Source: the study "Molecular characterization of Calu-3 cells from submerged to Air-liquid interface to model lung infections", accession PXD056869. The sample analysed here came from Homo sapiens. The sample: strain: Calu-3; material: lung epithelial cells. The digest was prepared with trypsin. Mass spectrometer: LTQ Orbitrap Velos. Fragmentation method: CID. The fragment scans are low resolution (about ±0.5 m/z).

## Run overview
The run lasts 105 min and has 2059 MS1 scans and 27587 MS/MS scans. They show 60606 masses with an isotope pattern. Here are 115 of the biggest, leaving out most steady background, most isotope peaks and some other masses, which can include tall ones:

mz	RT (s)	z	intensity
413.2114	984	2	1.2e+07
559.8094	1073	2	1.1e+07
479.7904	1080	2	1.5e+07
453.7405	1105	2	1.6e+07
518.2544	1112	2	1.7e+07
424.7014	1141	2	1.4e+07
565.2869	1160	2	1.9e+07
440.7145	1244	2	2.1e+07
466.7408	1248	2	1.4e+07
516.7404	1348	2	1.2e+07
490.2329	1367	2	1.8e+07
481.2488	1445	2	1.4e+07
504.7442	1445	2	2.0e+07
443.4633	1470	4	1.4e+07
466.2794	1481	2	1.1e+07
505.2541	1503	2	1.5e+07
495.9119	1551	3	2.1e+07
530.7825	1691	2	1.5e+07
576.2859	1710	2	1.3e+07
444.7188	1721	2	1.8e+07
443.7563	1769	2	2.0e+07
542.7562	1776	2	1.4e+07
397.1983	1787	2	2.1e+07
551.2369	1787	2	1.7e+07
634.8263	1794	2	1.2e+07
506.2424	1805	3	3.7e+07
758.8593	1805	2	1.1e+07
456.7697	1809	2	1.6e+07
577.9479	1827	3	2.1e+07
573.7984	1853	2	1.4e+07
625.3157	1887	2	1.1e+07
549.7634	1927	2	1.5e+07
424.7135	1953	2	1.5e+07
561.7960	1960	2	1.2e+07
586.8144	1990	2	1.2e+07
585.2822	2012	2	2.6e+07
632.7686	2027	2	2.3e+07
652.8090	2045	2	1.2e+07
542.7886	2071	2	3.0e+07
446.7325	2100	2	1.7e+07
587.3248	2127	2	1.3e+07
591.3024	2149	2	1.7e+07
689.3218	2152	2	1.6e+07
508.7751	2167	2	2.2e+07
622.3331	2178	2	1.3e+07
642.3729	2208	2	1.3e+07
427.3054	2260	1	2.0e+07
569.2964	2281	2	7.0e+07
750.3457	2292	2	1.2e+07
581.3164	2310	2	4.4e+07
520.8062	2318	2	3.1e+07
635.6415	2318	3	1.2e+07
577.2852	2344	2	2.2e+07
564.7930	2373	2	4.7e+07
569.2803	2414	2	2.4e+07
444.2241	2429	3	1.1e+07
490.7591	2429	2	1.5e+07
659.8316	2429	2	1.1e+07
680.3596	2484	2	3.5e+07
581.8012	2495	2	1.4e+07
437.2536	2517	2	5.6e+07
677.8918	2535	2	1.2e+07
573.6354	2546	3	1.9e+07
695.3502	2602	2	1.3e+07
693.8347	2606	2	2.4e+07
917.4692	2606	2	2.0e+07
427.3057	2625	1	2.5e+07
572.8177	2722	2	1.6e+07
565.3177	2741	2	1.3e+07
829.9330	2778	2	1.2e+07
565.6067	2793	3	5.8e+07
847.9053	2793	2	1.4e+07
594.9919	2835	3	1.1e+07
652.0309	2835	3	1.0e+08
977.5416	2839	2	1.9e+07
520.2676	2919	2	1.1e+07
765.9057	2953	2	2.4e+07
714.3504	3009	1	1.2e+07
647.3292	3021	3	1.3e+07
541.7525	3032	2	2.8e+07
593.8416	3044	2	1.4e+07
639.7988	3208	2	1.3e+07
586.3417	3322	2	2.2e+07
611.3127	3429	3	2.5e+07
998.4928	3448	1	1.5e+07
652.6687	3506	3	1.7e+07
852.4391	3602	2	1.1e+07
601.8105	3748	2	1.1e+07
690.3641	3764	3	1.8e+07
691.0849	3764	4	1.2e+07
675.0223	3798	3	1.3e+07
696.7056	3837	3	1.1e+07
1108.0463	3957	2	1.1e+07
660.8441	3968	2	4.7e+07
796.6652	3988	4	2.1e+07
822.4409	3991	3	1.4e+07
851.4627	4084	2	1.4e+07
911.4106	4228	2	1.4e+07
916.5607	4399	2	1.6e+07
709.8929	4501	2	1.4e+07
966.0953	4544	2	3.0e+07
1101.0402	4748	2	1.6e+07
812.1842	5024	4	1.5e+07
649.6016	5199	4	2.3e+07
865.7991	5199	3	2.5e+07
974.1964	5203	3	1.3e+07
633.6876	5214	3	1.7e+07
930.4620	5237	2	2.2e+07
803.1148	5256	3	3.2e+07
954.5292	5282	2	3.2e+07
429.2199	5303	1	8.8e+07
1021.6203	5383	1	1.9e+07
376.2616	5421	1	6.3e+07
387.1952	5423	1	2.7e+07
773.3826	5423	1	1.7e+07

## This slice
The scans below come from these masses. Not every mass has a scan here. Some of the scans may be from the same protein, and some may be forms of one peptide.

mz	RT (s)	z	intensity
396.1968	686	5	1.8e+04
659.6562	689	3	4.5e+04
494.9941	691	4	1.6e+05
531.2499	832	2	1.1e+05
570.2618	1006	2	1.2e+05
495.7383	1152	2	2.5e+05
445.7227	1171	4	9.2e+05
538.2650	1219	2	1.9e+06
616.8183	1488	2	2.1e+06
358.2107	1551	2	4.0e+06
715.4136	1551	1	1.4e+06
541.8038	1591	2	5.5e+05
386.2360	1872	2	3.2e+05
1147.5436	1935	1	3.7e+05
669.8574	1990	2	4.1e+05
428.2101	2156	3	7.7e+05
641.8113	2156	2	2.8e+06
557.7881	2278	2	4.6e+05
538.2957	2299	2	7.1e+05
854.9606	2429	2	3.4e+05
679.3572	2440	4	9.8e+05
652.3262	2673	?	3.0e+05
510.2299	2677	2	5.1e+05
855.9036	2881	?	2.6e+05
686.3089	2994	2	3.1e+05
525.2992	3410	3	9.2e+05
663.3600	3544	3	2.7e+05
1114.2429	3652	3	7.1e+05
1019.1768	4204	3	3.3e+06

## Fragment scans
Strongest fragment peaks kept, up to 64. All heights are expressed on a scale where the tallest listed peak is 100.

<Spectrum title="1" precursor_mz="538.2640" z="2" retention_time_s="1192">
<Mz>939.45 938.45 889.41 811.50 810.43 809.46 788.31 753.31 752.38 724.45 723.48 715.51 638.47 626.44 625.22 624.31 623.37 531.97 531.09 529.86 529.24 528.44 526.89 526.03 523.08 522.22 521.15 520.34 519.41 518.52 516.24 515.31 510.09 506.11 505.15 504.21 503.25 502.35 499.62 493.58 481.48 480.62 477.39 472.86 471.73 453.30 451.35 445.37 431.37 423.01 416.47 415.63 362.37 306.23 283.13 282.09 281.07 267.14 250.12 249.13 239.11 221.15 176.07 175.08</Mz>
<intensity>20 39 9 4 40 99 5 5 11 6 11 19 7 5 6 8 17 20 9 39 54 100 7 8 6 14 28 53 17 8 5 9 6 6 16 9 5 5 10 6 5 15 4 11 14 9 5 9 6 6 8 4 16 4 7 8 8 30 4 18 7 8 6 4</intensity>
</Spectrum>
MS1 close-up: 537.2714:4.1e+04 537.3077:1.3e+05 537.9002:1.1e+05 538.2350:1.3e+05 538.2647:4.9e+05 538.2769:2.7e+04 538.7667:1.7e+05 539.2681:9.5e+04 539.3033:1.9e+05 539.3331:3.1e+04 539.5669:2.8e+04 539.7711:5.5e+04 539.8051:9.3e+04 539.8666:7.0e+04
What each peak is:
y1 175.08
y3 451.35
y5 623.37
y6 752.38
y7 809.46
y8 938.45
b2 267.14
b4 453.30
b6 625.22
b7 788.31
b2-H2O 249.13
b3-H2O 306.23
a2 239.11
y5 isotope 624.31
y6 isotope 753.31
y7 isotope 810.43
y8 isotope 939.45
Candidate peptides:
  HEGETAYIR	near certain
From: Serine/arginine-rich splicing factor 1 (SRSF1, Q07955)

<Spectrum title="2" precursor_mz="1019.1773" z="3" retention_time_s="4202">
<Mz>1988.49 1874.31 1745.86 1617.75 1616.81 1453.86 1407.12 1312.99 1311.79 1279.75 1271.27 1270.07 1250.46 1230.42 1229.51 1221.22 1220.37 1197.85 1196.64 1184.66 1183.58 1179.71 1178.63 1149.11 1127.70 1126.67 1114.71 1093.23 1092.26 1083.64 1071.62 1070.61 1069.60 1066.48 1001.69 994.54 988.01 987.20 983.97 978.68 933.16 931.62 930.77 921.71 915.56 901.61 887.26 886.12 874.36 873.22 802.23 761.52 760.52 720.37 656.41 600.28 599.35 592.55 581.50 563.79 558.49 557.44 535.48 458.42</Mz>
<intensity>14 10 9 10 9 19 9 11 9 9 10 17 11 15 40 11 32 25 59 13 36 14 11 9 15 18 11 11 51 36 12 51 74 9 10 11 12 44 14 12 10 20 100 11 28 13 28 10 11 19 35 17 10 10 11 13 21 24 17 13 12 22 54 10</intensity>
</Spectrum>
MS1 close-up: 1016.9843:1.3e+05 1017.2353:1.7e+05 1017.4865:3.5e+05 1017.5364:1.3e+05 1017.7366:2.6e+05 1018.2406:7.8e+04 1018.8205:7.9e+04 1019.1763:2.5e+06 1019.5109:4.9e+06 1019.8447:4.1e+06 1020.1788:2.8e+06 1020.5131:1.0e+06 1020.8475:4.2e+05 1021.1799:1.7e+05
What each peak is:
y6 557.44
y8 761.52
y10 915.56
y10 2+ 458.42
y12 1069.60
y12 2+ 535.48
y13 1126.67
y13 2+ 563.79
y14 1183.58
y14 2+ 592.55
y16 1311.79
y16 2+ 656.41
y17 2+ 720.37
y18 2+ 802.23
y20 2+ 887.26
y21 2+ 930.77
y22 2+ 987.20
y24 2+ 1092.26
y25 2+ 1149.11
y26 2+ 1229.51
b5 599.35
b9 1083.64
b10 1196.64
b13 1453.86
b14 1616.81
b15 2+ 873.22
b16 2+ 901.61
b25 2+ 1250.46
y21-H2O 2+ 921.71
y26-H2O 2+ 1220.37
b9-NH3 1066.48
b10-H2O 1178.63
b10-NH3 1179.71
b29 2+ or y29 2+ 1407.12
y12 isotope 1070.61
y13 isotope 1127.70
y14 isotope 1184.66
b14 isotope 1617.75
Candidate peptides:
  ELEQVC(cam)NPIISGLYQGAGGPGPGGFGAQGPK	near certain
From: Heat shock 70 kDa protein 1A (HSPA1A, P0DMV8)

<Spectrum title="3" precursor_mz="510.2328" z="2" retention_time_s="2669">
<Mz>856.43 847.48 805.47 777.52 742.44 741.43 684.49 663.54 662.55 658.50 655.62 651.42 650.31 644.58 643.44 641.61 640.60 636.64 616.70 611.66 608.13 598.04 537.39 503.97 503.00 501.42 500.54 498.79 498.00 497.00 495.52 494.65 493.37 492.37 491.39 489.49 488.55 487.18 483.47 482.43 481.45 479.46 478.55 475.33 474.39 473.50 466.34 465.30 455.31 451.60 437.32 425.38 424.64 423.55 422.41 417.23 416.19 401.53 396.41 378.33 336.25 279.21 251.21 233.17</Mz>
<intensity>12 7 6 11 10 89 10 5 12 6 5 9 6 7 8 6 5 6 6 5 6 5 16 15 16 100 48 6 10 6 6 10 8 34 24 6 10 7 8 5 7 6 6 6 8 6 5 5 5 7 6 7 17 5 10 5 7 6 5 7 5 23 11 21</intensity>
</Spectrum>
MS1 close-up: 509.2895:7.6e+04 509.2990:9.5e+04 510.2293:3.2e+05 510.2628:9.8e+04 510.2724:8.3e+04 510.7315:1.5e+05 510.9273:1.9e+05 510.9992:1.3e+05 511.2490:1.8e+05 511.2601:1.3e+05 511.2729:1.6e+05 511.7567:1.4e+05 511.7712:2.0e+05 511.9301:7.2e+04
What each peak is:
y4 422.41
y5 537.39
y6 684.49
y7 741.43
y8 856.43
b2 279.21
b3 336.25
b4-H2O 465.30
a2 251.21
a4 455.31
precursor-H2O 2+ 501.42
y7 isotope 742.44
Candidate peptides:
  YDGFDGFAK	near certain
From: ATP-dependent 6-phosphofructokinase, platelet type (PFKP, Q01813)

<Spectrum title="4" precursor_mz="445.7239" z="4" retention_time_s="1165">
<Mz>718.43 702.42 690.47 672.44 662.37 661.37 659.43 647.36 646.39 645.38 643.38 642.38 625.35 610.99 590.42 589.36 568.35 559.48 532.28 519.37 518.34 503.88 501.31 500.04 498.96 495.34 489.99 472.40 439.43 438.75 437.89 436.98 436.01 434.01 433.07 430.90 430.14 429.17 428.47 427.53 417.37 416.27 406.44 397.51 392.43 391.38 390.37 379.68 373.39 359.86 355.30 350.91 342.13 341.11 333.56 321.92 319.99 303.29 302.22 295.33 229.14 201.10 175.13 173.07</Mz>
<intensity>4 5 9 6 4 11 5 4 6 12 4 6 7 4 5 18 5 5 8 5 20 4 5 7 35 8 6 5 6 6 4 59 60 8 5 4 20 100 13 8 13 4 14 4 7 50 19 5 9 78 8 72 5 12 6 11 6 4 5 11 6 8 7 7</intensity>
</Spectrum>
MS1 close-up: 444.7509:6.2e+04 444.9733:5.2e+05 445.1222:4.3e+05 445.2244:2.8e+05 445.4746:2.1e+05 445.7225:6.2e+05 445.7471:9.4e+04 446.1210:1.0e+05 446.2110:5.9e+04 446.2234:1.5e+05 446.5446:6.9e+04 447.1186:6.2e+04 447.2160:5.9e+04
What each peak is:
y7 2+ 390.37
y12 2+ 690.47
Candidate peptides:
  TQNGVSEREQNGFSVK	toss-up
  TAPFDSRFPNQNQTR via the M+1 peak	long shot
Another sequence also explains some of the peaks.
From: Disabled homolog 2 (DAB2, P98082), if the peptide is right

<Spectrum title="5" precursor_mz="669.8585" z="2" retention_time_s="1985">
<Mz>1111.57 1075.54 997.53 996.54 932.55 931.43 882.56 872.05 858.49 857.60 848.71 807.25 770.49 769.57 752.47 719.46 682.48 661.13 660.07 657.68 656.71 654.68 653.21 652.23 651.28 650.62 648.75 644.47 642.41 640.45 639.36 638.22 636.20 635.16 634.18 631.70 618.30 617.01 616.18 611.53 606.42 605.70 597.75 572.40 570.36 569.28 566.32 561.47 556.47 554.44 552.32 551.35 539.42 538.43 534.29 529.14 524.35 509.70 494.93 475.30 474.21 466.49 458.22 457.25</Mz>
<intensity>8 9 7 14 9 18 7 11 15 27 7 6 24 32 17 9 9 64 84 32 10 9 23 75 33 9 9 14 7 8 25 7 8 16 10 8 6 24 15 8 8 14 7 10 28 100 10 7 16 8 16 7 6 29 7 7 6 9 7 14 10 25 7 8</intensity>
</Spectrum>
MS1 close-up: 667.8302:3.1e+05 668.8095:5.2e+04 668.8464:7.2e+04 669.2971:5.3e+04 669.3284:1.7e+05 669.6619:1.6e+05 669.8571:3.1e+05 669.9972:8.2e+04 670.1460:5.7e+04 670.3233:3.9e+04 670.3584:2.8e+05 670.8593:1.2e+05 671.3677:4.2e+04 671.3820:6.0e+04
What each peak is:
y5 569.28
y6 682.48
y7 769.57
y8 882.56
y10 996.54
y11 1111.57
y11 2+ 556.47
b6 457.25
y5-H2O 551.35
b8-H2O 639.36
b7-H2O or y5-NH3 552.32
b9-H2O or y7-NH3 752.47
b8-H2O isotope 640.45
y10 isotope 997.53
Candidate peptides:
  GAVDGGLSIPHSTK	near certain
From: Large ribosomal subunit protein uL18 (RPL5, P46777)

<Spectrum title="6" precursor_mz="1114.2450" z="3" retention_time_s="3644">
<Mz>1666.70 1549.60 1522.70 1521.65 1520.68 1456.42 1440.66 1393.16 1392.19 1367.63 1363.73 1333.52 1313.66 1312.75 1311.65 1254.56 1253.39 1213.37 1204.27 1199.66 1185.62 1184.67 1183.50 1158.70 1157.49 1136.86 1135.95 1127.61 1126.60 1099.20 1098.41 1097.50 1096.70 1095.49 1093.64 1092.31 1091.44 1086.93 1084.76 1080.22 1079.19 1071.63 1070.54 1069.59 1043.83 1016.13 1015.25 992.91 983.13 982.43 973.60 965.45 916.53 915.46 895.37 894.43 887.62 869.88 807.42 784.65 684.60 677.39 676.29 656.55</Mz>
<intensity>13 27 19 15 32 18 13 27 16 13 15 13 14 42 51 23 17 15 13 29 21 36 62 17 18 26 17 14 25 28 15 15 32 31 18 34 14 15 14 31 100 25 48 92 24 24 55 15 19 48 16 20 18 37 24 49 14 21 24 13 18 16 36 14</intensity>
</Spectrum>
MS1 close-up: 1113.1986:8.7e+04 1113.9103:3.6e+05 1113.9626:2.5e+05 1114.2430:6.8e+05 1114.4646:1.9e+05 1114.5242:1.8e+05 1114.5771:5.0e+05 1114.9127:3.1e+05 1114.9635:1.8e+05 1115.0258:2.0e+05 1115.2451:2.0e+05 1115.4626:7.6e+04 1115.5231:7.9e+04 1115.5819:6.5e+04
What each peak is:
y10 915.46
y12 1069.59
y13 1126.60
y14 1183.50
y16 1311.65
y16 2+ 656.55
y24 2+ 1092.31
b9 1157.49
b11 1367.63
b11 2+ 684.60
b17 2+ 1015.25
b19 2+ 1079.19
b21 2+ 1135.95
b23 2+ 1213.37
b27 2+ 1392.19
b29 2+ 1456.42
b30 2+ 1520.68
b23-H2O 2+ 1204.27
y23 2+ or b18 2+ 1043.83
y15 or b10 1254.56
y10 isotope 916.53
y12 isotope 1070.54
y13 isotope 1127.61
y16 isotope 1312.75
Candidate peptides:
  RKELEQVC(cam)NPIISGLYQGAGGPGPGGFGAQGPK via the M+1 peak	very likely
From: Heat shock 70 kDa protein 1A (HSPA1A, P0DMV8)

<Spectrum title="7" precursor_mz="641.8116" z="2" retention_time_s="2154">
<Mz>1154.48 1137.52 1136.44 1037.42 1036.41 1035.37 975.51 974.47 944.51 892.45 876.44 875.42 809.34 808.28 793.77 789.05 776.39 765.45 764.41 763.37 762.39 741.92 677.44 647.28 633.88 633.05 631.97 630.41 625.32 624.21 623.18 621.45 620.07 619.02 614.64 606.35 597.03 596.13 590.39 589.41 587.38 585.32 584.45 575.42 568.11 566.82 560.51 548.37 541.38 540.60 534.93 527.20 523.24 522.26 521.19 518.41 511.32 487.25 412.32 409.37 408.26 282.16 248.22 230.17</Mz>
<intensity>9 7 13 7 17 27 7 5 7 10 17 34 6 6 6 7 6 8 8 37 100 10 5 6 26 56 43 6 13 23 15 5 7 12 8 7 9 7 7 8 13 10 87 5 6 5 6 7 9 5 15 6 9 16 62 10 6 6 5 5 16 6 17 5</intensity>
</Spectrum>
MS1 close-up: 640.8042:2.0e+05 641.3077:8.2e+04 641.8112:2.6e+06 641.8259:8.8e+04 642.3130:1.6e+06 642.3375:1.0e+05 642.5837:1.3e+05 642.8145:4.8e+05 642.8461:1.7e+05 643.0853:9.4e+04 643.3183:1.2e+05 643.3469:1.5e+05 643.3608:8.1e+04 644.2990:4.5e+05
What each peak is:
y2 248.22
y3 408.26
y4 521.19
y6 765.45
y8 2+ 534.93
y9 2+ 584.45
b4 518.41
b5 647.28
b6 762.39
b7 875.42
b8 1035.37
b9 1136.44
y2-H2O 230.17
b5-NH3 630.41
precursor-H2O 2+ 633.05
y3 isotope 409.37
y4 isotope 522.26
b6 isotope 763.37
b7 isotope 876.44
b8 isotope 1036.41
b9 isotope 1137.52
Candidate peptides:
  DVFREDLC(cam)TK	near certain
From: Proteasome activator complex subunit 1 (PSME1, Q06323)

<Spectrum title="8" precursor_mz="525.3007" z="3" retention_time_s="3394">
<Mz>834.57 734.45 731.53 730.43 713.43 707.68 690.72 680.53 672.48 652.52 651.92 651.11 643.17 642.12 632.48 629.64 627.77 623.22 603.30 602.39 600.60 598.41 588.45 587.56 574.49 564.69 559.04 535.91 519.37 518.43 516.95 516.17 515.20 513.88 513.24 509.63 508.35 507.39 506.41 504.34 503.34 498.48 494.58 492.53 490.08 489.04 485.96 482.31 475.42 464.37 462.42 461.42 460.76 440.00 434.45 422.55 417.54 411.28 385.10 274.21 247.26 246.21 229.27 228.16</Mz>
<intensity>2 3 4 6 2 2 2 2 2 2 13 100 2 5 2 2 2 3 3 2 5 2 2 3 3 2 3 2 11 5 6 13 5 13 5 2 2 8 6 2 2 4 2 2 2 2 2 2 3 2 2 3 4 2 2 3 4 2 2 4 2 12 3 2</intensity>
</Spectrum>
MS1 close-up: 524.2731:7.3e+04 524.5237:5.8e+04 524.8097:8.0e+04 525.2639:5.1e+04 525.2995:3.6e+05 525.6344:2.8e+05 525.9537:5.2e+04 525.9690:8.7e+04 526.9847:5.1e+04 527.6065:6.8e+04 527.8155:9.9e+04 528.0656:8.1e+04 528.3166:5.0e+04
What each peak is:
y6 730.43
y11 2+ 651.11
b3 274.21
a3 246.21
precursor-H2O 3+ 519.37
Candidate peptides:
  SSVLKESLDQLVQK	likely
From: Zinc finger ZZ-type and EF-hand domain-containing protein 1 (ZZEF1, O43149), if the peptide is right

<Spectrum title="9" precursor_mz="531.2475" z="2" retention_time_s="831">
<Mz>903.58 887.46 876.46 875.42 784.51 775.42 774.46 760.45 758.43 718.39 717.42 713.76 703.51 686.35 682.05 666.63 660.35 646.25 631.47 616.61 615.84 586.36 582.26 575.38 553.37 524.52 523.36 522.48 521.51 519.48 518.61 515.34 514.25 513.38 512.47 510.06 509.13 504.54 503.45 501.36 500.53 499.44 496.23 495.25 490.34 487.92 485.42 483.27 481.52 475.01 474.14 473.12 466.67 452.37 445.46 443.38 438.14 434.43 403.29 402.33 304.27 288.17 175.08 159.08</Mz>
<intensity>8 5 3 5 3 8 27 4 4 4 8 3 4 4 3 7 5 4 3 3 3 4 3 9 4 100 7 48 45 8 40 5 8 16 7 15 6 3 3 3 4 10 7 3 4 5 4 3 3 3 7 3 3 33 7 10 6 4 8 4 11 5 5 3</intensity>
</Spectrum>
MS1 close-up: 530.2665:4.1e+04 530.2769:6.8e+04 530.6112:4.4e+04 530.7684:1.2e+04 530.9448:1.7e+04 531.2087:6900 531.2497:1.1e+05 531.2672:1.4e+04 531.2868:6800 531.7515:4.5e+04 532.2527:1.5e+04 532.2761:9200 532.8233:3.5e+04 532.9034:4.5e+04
What each peak is:
y2 304.27
y3 403.29
y5 660.35
y6 717.42
y7 774.46
y8 903.58
y8 2+ 452.37
b2 159.08
b3 288.17
b5 402.33
b8 758.43
b9 887.46
y4-H2O 513.38
y8-H2O 2+ 443.38
precursor-H2O 2+ 522.48
y6 isotope 718.39
y7 isotope 775.42
Candidate peptides:
  SAEGGEQVER	very likely
  SAENAYGGHR	long shot
Another sequence also explains some of the peaks.
From: Apolipoprotein L2 (APOL2, Q9BQE5)

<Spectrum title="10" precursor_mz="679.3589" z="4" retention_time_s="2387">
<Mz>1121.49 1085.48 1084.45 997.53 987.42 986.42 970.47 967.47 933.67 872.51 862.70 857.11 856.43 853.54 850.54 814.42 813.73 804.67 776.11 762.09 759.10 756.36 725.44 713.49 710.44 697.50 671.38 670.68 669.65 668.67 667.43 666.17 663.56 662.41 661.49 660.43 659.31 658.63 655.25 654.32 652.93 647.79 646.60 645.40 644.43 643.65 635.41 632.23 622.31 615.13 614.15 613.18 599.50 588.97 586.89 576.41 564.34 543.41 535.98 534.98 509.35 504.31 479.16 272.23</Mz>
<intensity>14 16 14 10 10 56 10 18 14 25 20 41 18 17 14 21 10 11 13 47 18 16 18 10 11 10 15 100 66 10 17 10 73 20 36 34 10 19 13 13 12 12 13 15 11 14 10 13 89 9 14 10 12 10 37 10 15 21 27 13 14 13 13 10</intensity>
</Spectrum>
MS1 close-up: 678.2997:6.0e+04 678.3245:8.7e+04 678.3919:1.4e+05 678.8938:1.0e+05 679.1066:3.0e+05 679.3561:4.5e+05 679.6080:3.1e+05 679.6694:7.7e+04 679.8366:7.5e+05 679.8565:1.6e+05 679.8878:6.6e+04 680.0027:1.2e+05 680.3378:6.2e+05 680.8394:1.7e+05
What each peak is: nothing assigned
Candidate peptides: unidentified

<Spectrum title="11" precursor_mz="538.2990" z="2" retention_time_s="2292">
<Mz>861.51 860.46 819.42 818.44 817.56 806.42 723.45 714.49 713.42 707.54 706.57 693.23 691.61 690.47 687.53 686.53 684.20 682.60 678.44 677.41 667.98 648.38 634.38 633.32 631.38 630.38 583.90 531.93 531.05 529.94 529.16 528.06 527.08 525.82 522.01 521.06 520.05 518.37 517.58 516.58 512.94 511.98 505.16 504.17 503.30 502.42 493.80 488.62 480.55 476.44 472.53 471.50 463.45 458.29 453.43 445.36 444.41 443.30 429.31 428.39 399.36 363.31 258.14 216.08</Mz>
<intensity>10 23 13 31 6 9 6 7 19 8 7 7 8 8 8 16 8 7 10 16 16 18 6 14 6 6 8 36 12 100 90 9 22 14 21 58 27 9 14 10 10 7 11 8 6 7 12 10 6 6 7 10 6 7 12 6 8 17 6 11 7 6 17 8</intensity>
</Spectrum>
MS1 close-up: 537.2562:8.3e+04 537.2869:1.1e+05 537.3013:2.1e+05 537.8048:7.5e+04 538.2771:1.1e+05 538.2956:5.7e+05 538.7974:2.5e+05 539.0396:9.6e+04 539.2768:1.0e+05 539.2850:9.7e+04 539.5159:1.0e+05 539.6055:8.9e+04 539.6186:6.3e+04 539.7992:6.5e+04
What each peak is:
y3 258.14
y5 443.30
y7 677.41
y8 806.42
y9 2+ 453.43
b4 399.36
b6 633.32
b7 690.47
b8 818.44
precursor-H2O 2+ 529.16
b6 isotope 634.38
b8 isotope 819.42
Candidate peptides:
  GIVEFSGKPAA	near certain
From: Non-POU domain-containing octamer-binding protein (NONO, Q15233)

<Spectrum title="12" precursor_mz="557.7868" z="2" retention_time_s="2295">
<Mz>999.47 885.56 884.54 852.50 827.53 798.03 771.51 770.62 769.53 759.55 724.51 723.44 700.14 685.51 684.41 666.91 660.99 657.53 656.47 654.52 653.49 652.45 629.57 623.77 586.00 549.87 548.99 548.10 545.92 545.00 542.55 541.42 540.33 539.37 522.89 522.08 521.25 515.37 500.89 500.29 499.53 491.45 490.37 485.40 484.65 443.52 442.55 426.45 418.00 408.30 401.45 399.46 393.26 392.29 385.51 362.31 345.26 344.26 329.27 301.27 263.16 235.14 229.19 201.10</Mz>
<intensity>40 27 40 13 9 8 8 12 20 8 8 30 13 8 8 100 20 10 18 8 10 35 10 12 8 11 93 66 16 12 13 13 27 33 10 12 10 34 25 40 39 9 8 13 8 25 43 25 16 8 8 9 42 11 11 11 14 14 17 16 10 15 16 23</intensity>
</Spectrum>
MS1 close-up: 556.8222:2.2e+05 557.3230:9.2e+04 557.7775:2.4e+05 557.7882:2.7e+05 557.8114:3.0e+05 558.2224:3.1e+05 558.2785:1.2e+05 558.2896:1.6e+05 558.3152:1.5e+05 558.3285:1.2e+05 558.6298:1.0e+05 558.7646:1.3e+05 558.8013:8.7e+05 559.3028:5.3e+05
What each peak is:
y3 401.45
y4 515.37
y5 652.45
y6 723.44
y6 2+ 362.31
y7 852.50
y8 999.47
y8 2+ 500.29
b2 263.16
b3 392.29
b7 827.53
a2 235.14
precursor-H2O 2+ 548.99
y5 isotope 653.49
y6 isotope 724.51
Candidate peptides:
  DFEAHNILR	near certain
From: GMP synthase [glutamine-hydrolyzing] (GMPS, P49915)

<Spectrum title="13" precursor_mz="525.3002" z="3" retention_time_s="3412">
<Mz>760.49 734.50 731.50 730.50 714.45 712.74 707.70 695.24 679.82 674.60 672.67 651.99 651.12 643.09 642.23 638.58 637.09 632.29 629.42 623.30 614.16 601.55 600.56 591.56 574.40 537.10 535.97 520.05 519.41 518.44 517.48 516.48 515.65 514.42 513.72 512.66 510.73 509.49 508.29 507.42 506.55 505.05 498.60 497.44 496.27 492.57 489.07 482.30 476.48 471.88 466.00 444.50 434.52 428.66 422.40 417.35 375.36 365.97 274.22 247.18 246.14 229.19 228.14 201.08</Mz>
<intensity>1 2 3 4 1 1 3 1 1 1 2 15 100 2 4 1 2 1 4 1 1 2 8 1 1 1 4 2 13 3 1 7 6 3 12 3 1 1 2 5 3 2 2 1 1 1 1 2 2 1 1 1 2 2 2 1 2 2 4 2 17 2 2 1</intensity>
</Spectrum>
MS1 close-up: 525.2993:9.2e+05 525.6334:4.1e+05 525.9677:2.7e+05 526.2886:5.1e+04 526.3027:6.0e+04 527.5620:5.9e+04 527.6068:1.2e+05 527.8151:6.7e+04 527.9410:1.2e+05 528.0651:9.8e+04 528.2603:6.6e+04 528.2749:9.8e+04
What each peak is:
y6 730.50
y11 2+ 651.12
y11 3+ 434.52
b3 274.22
a3 246.14
precursor-H2O 3+ 519.41
Candidate peptides:
  SSVLKESLDQLVQK	long shot
  RATC(cam)PGLSTLKEIK	long shot
Another sequence also explains some of the peaks.
From: Zinc finger ZZ-type and EF-hand domain-containing protein 1 (ZZEF1, O43149), if the peptide is right

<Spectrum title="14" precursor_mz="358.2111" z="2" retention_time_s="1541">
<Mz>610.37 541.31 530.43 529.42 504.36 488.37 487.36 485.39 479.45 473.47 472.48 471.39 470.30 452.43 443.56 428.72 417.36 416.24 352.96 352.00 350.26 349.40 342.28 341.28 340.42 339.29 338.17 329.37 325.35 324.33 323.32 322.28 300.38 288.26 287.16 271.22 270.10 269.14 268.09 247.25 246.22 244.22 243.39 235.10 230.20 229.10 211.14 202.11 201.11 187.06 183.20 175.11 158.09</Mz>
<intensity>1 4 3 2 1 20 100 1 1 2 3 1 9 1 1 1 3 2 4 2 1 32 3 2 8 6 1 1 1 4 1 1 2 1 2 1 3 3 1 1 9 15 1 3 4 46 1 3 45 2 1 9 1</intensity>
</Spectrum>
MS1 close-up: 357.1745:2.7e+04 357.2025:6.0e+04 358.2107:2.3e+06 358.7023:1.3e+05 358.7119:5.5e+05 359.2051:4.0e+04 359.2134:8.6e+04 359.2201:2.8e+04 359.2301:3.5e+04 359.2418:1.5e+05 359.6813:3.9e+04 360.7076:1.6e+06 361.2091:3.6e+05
What each peak is:
y1 175.11
y2 246.22
y5 487.36
y5 2+ 244.22
b2 229.10
b5 470.30
b6 541.31
y3-NH3 342.28
b4-H2O 339.29
a2 201.11
precursor-H2O 2+ 349.40
b5 isotope 471.39
y5 isotope 488.37
Candidate peptides:
  LDAGLAR	very likely
From: Large ribosomal subunit protein uL18 (RPL5, P46777) (or a close relative)

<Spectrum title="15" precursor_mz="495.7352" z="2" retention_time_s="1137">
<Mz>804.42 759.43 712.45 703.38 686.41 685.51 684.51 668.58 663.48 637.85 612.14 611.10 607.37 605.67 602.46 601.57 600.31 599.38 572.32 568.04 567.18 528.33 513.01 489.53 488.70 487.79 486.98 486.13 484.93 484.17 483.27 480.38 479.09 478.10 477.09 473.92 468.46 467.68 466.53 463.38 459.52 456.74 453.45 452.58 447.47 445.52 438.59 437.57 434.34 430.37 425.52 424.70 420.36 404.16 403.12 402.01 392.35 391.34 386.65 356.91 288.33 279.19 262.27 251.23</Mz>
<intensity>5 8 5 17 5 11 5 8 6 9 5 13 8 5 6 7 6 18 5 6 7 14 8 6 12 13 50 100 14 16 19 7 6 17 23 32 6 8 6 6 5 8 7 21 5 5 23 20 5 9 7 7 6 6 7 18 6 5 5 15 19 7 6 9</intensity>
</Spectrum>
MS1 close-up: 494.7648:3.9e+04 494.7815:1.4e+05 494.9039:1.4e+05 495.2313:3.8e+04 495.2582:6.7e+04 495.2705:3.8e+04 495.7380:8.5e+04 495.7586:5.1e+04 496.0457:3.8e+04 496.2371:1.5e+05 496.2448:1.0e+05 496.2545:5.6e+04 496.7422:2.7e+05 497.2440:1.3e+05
What each peak is:
y2 262.27
y3 391.34
y4 528.33
y5 599.38
y6 712.45
y6 2+ 356.91
b2 279.19
a2 251.23
Candidate peptides:
  DYLAHESR	very likely
From: Coatomer subunit epsilon (COPE, O14579)

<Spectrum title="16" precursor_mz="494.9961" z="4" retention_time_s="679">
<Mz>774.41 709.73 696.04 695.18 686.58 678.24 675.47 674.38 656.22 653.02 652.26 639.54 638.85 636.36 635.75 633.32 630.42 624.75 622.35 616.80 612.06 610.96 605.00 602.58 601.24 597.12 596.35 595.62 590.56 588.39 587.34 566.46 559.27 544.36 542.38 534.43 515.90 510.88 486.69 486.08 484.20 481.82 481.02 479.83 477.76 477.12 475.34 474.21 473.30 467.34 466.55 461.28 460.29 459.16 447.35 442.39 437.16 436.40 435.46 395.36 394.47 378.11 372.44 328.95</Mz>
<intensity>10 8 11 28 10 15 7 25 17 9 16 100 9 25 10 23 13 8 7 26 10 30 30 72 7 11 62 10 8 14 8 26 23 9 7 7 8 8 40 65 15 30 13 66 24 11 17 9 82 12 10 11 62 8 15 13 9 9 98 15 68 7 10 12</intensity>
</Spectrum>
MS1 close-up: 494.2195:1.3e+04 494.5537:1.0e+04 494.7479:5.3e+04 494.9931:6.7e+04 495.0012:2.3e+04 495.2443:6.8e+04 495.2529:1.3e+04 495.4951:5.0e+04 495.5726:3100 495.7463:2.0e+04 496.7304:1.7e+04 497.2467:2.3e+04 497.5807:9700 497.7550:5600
What each peak is:
y4 460.29
y5 588.39
y7 2+ 394.47
y10 2+ 566.46
y10 3+ 378.11
y12 3+ 435.46
y14 2+ 774.41
y16 3+ 602.58
b5 559.27
b6 674.38
b5-NH3 542.38
b12-H2O 2+ 622.35
y4 isotope 461.28
b6 isotope 675.47
Candidate peptides:
  ATEKEN(deam)GDKSEAQKPSEK	very likely
From: Hypoxia up-regulated protein 1 (HYOU1, Q9Y4L1)

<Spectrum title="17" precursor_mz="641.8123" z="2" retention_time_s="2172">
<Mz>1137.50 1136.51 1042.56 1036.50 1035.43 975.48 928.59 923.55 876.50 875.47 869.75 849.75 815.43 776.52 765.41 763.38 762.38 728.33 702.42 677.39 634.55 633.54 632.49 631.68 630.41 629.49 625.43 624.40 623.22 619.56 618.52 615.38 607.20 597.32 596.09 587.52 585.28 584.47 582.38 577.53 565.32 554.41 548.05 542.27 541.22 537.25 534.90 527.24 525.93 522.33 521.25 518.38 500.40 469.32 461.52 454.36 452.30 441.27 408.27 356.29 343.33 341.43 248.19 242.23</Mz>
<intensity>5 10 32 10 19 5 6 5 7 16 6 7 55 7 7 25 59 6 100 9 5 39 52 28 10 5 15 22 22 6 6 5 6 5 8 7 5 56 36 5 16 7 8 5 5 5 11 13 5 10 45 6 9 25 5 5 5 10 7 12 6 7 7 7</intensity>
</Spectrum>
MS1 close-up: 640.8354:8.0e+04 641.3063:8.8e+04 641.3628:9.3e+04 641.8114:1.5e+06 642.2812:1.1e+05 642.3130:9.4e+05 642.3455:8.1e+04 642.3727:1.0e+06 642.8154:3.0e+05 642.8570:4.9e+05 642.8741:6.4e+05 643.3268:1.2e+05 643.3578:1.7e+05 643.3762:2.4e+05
Same precursor as scan 7 and at about the same time. The peaks in common include that scan's b8, b9, y2, y3, y4, y6, y8 2+ and y9 2+.
What each peak is:
y2 248.19
y3 408.27
y4 521.25
y6 765.41
y8 2+ 534.90
y9 2+ 584.47
b4 518.38
b6 762.38
b7 875.47
b8 1035.43
b9 1136.51
b4-H2O 500.40
precursor-H2O 2+ 632.49
y4 isotope 522.33
b6 isotope 763.38
b7 isotope 876.50
b8 isotope 1036.50
b9 isotope 1137.50
Candidate peptides:
  DVFREDLC(cam)TK	near certain
From: Proteasome activator complex subunit 1 (PSME1, Q06323)

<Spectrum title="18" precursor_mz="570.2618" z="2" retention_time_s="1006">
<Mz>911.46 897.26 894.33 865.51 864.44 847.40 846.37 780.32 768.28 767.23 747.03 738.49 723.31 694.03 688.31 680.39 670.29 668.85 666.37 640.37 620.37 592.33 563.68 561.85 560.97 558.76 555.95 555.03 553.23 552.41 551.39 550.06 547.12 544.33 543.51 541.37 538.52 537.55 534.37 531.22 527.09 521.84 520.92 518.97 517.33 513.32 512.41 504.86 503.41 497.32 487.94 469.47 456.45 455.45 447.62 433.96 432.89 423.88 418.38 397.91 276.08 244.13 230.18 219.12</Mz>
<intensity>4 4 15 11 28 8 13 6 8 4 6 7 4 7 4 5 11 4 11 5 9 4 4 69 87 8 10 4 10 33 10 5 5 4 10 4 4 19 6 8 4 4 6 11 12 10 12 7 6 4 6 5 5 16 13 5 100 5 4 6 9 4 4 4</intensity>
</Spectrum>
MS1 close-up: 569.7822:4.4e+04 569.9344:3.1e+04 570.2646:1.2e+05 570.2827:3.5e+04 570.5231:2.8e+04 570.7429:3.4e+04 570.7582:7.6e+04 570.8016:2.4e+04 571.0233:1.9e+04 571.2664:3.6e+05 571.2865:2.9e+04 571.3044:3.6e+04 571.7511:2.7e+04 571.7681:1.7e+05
What each peak is:
y3 418.38
y4 517.33
y5 680.39
y7 864.44
y7 2+ 432.89
b2 276.08
y7-H2O 846.37
precursor-H2O 2+ 560.97
y7-H2O isotope 847.40
y7 isotope 865.51
Candidate peptides:
  C(cam)DPSYVKDR	very likely
From: Rab GDP dissociation inhibitor beta (GDI2, P50395)

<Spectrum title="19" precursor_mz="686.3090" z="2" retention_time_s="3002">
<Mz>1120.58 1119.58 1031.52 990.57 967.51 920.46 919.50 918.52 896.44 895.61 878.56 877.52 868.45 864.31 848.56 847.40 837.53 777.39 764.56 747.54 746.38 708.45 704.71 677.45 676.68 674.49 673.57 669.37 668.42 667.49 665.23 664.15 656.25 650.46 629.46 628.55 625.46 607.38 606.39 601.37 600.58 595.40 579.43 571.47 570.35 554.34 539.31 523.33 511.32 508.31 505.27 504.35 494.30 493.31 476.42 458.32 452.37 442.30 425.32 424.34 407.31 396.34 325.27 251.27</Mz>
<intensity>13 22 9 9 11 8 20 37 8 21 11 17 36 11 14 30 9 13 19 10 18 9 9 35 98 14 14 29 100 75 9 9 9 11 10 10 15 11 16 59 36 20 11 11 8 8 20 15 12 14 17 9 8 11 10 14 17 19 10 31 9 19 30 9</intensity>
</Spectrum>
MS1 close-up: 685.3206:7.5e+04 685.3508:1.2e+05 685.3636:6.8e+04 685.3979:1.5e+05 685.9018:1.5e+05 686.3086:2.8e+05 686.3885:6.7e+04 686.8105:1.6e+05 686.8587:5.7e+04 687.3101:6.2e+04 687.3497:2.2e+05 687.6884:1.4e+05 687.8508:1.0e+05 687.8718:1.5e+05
What each peak is:
y4 508.31
y5 595.40
y6 708.45
y7 868.45
y8 967.51
b4 504.35
b5 664.15
b6 777.39
b7 864.31
Candidate peptides:
  DC(cam)EVC(cam)ISYLGR	very likely
From: Mesencephalic astrocyte-derived neurotrophic factor (MANF, P55145)

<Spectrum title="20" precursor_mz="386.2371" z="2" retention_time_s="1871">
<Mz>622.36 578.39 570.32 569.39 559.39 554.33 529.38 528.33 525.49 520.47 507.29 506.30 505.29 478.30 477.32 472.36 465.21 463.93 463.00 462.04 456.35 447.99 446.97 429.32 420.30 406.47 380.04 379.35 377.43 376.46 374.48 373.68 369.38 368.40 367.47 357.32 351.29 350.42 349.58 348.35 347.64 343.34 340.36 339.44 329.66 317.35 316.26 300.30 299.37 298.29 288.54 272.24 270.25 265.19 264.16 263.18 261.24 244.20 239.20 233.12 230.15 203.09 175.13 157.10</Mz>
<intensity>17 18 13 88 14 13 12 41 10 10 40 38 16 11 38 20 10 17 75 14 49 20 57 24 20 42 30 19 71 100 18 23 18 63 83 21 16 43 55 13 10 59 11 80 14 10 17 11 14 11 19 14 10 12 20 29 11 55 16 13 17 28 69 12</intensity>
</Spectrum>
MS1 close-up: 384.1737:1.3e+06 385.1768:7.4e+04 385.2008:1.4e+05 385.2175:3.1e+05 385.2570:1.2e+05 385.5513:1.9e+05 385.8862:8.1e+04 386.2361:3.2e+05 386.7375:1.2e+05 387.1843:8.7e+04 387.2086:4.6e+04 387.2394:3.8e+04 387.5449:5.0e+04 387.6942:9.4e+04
What each peak is:
y2 244.20
y3 343.34
y4 456.35
y5 569.39
b2 203.09
b3 316.26
b4 429.32
b5 528.33
a2 175.13
b5 isotope 529.38
y5 isotope 570.32
Candidate peptides:
  SDLLVPK	very likely
From: Rab GDP dissociation inhibitor beta (GDI2, P50395)

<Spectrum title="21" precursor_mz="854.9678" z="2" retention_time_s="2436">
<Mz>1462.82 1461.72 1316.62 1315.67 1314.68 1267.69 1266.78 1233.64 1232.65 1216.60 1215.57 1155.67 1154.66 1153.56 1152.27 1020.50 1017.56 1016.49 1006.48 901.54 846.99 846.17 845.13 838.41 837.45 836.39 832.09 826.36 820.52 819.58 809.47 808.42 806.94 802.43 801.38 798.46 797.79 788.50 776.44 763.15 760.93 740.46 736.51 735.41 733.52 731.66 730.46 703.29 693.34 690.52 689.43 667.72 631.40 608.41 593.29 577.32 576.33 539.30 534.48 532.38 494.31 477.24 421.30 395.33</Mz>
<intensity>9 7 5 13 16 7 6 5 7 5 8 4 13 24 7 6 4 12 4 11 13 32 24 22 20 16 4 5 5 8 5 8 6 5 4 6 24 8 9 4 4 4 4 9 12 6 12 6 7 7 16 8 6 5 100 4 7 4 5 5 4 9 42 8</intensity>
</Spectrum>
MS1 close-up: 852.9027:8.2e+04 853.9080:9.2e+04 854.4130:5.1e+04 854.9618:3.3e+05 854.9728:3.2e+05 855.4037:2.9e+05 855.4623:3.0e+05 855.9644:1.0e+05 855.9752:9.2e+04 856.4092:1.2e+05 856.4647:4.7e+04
What each peak is:
y5 477.24
y6 576.33
y7 689.43
y8 788.50
y9 901.54
y10 1016.49
y11 1153.56
y12 1266.78
y14 2+ 733.52
y15 2+ 797.79
b6 693.34
b7 808.42
b9 1020.50
b11 1232.65
b5-NH3 539.30
b11-NH3 1215.57
precursor-H2O 2+ 846.17
y7 isotope 690.52
b7 isotope 809.47
y10 isotope 1017.56
y11 isotope 1154.66
b11-NH3 isotope 1216.60
b11 isotope 1233.64
Candidate peptides:
  DKAQIHDLVLVGGSTR	very likely
From: Heat shock 70 kDa protein 1A (HSPA1A, P0DMV8)

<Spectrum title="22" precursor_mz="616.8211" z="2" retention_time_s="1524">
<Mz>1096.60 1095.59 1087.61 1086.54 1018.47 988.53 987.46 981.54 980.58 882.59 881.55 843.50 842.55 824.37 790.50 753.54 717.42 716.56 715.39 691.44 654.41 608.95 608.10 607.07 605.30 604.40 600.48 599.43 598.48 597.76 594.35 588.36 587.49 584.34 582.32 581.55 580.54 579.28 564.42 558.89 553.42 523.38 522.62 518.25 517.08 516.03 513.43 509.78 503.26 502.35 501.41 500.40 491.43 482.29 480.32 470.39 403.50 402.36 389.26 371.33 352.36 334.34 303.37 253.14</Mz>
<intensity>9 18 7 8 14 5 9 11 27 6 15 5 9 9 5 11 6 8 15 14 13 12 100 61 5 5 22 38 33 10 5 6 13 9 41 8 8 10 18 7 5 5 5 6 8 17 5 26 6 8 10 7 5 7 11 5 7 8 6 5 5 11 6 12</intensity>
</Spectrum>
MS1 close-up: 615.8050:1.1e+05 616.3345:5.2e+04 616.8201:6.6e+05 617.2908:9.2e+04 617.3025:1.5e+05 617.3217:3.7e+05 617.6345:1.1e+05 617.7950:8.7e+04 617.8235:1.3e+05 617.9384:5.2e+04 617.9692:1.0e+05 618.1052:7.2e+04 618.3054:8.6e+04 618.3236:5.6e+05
What each peak is:
y6 654.41
y7 753.54
y8 881.55
y9 980.58
y10 1095.59
b2 253.14
b3 352.36
b5 579.28
b8 824.37
b9 987.46
b10 1086.54
b4 or y4 480.32
precursor-H2O 2+ 608.10
y8 isotope 882.59
y9 isotope 981.54
b9 isotope 988.53
b10 isotope 1087.61
y10 isotope 1096.60
Candidate peptides:
  HDVQVSSAYVK	near certain
From: Tumor protein D54 (TPD52L2, O43399)

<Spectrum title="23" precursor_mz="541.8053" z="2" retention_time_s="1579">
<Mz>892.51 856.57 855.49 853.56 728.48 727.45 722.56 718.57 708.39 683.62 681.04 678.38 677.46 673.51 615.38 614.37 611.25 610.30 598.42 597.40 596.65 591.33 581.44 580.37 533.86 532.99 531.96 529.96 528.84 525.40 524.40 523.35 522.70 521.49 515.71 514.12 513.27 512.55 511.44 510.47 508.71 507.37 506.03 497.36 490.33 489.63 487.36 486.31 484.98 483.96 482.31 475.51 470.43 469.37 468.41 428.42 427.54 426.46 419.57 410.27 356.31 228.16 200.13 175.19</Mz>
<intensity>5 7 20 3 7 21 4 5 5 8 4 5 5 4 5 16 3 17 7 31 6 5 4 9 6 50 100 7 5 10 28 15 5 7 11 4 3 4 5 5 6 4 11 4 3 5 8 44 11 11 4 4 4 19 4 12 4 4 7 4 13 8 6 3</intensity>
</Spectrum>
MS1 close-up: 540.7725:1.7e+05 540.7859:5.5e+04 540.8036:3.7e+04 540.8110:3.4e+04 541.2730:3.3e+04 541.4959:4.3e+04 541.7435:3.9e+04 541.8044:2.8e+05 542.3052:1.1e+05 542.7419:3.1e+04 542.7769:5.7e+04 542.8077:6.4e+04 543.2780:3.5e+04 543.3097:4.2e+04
What each peak is:
y5 486.31
y6 614.37
y7 727.45
y8 855.49
y8 2+ 428.42
b2 228.16
b3 356.31
b4 469.37
b5 597.40
b5-NH3 580.37
b6-NH3 677.46
b4 isotope 470.43
y5 isotope 487.36
b5-NH3 isotope 581.44
b5 isotope 598.42
y6 isotope 615.38
y7 isotope 728.48
y8 isotope 856.57
Candidate peptides:
  NLQLQPGNAK	near certain
From: Sterol carrier protein 2 (SCP2, P22307)

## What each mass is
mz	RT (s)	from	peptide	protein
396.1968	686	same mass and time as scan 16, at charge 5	ATEKEN(deam)GDKSEAQKPSEK	HYOU1
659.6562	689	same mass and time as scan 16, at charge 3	ATEKEN(deam)GDKSEAQKPSEK	HYOU1
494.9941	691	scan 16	ATEKEN(deam)GDKSEAQKPSEK	HYOU1
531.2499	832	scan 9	SAEGGEQVER	APOL2
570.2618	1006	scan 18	C(cam)DPSYVKDR	GDI2
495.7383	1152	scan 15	DYLAHESR	COPE
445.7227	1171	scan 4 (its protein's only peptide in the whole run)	TQNGVSEREQNGFSVK (only a guess)	DAB2, if the peptide is right (rests on one peptide)
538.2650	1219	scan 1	HEGETAYIR	SRSF1
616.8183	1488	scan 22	HDVQVSSAYVK	TPD52L2
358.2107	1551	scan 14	LDAGLAR	RPL5 (or a close relative)
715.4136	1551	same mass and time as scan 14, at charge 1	LDAGLAR	RPL5 (or a close relative)
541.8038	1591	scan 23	NLQLQPGNAK	SCP2
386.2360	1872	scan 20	SDLLVPK	GDI2
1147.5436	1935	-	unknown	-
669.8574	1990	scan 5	GAVDGGLSIPHSTK	RPL5
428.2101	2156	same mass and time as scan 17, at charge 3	DVFREDLC(cam)TK	PSME1
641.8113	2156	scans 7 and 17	DVFREDLC(cam)TK	PSME1
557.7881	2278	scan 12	DFEAHNILR	GMPS
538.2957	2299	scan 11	GIVEFSGKPAA	NONO
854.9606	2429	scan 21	DKAQIHDLVLVGGSTR	HSPA1A
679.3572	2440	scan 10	unknown	-
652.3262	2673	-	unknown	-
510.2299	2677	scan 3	YDGFDGFAK	PFKP
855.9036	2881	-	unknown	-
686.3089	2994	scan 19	DC(cam)EVC(cam)ISYLGR	MANF
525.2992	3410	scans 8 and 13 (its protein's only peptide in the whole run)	SSVLKESLDQLVQK (uncertain)	ZZEF1, if the peptide is right (rests on one peptide)
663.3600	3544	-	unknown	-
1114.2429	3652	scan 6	RKELEQVC(cam)NPIISGLYQGAGGPGPGGFGAQGPK via the M+1 peak	HSPA1A
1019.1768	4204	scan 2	ELEQVC(cam)NPIISGLYQGAGGPGPGGFGAQGPK	HSPA1A

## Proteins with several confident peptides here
- Scans 2, 6 and 21: 3 peptides of Heat shock 70 kDa protein 1A (HSPA1A, P0DMV8). These scans cover residues 327-342 and 596-628 of its 641 residues.
- Scans 5 and 14: 2 peptides of Large ribosomal subunit protein uL18 (RPL5, P46777). These scans cover residues 146-152 and 165-178 of its 297 residues. 1 of the peptides could also come from a close relative.
- Scans 18 and 20: 2 peptides of Rab GDP dissociation inhibitor beta (GDI2, P50395). These scans cover residues 282-290 and 384-390 of its 445 residues.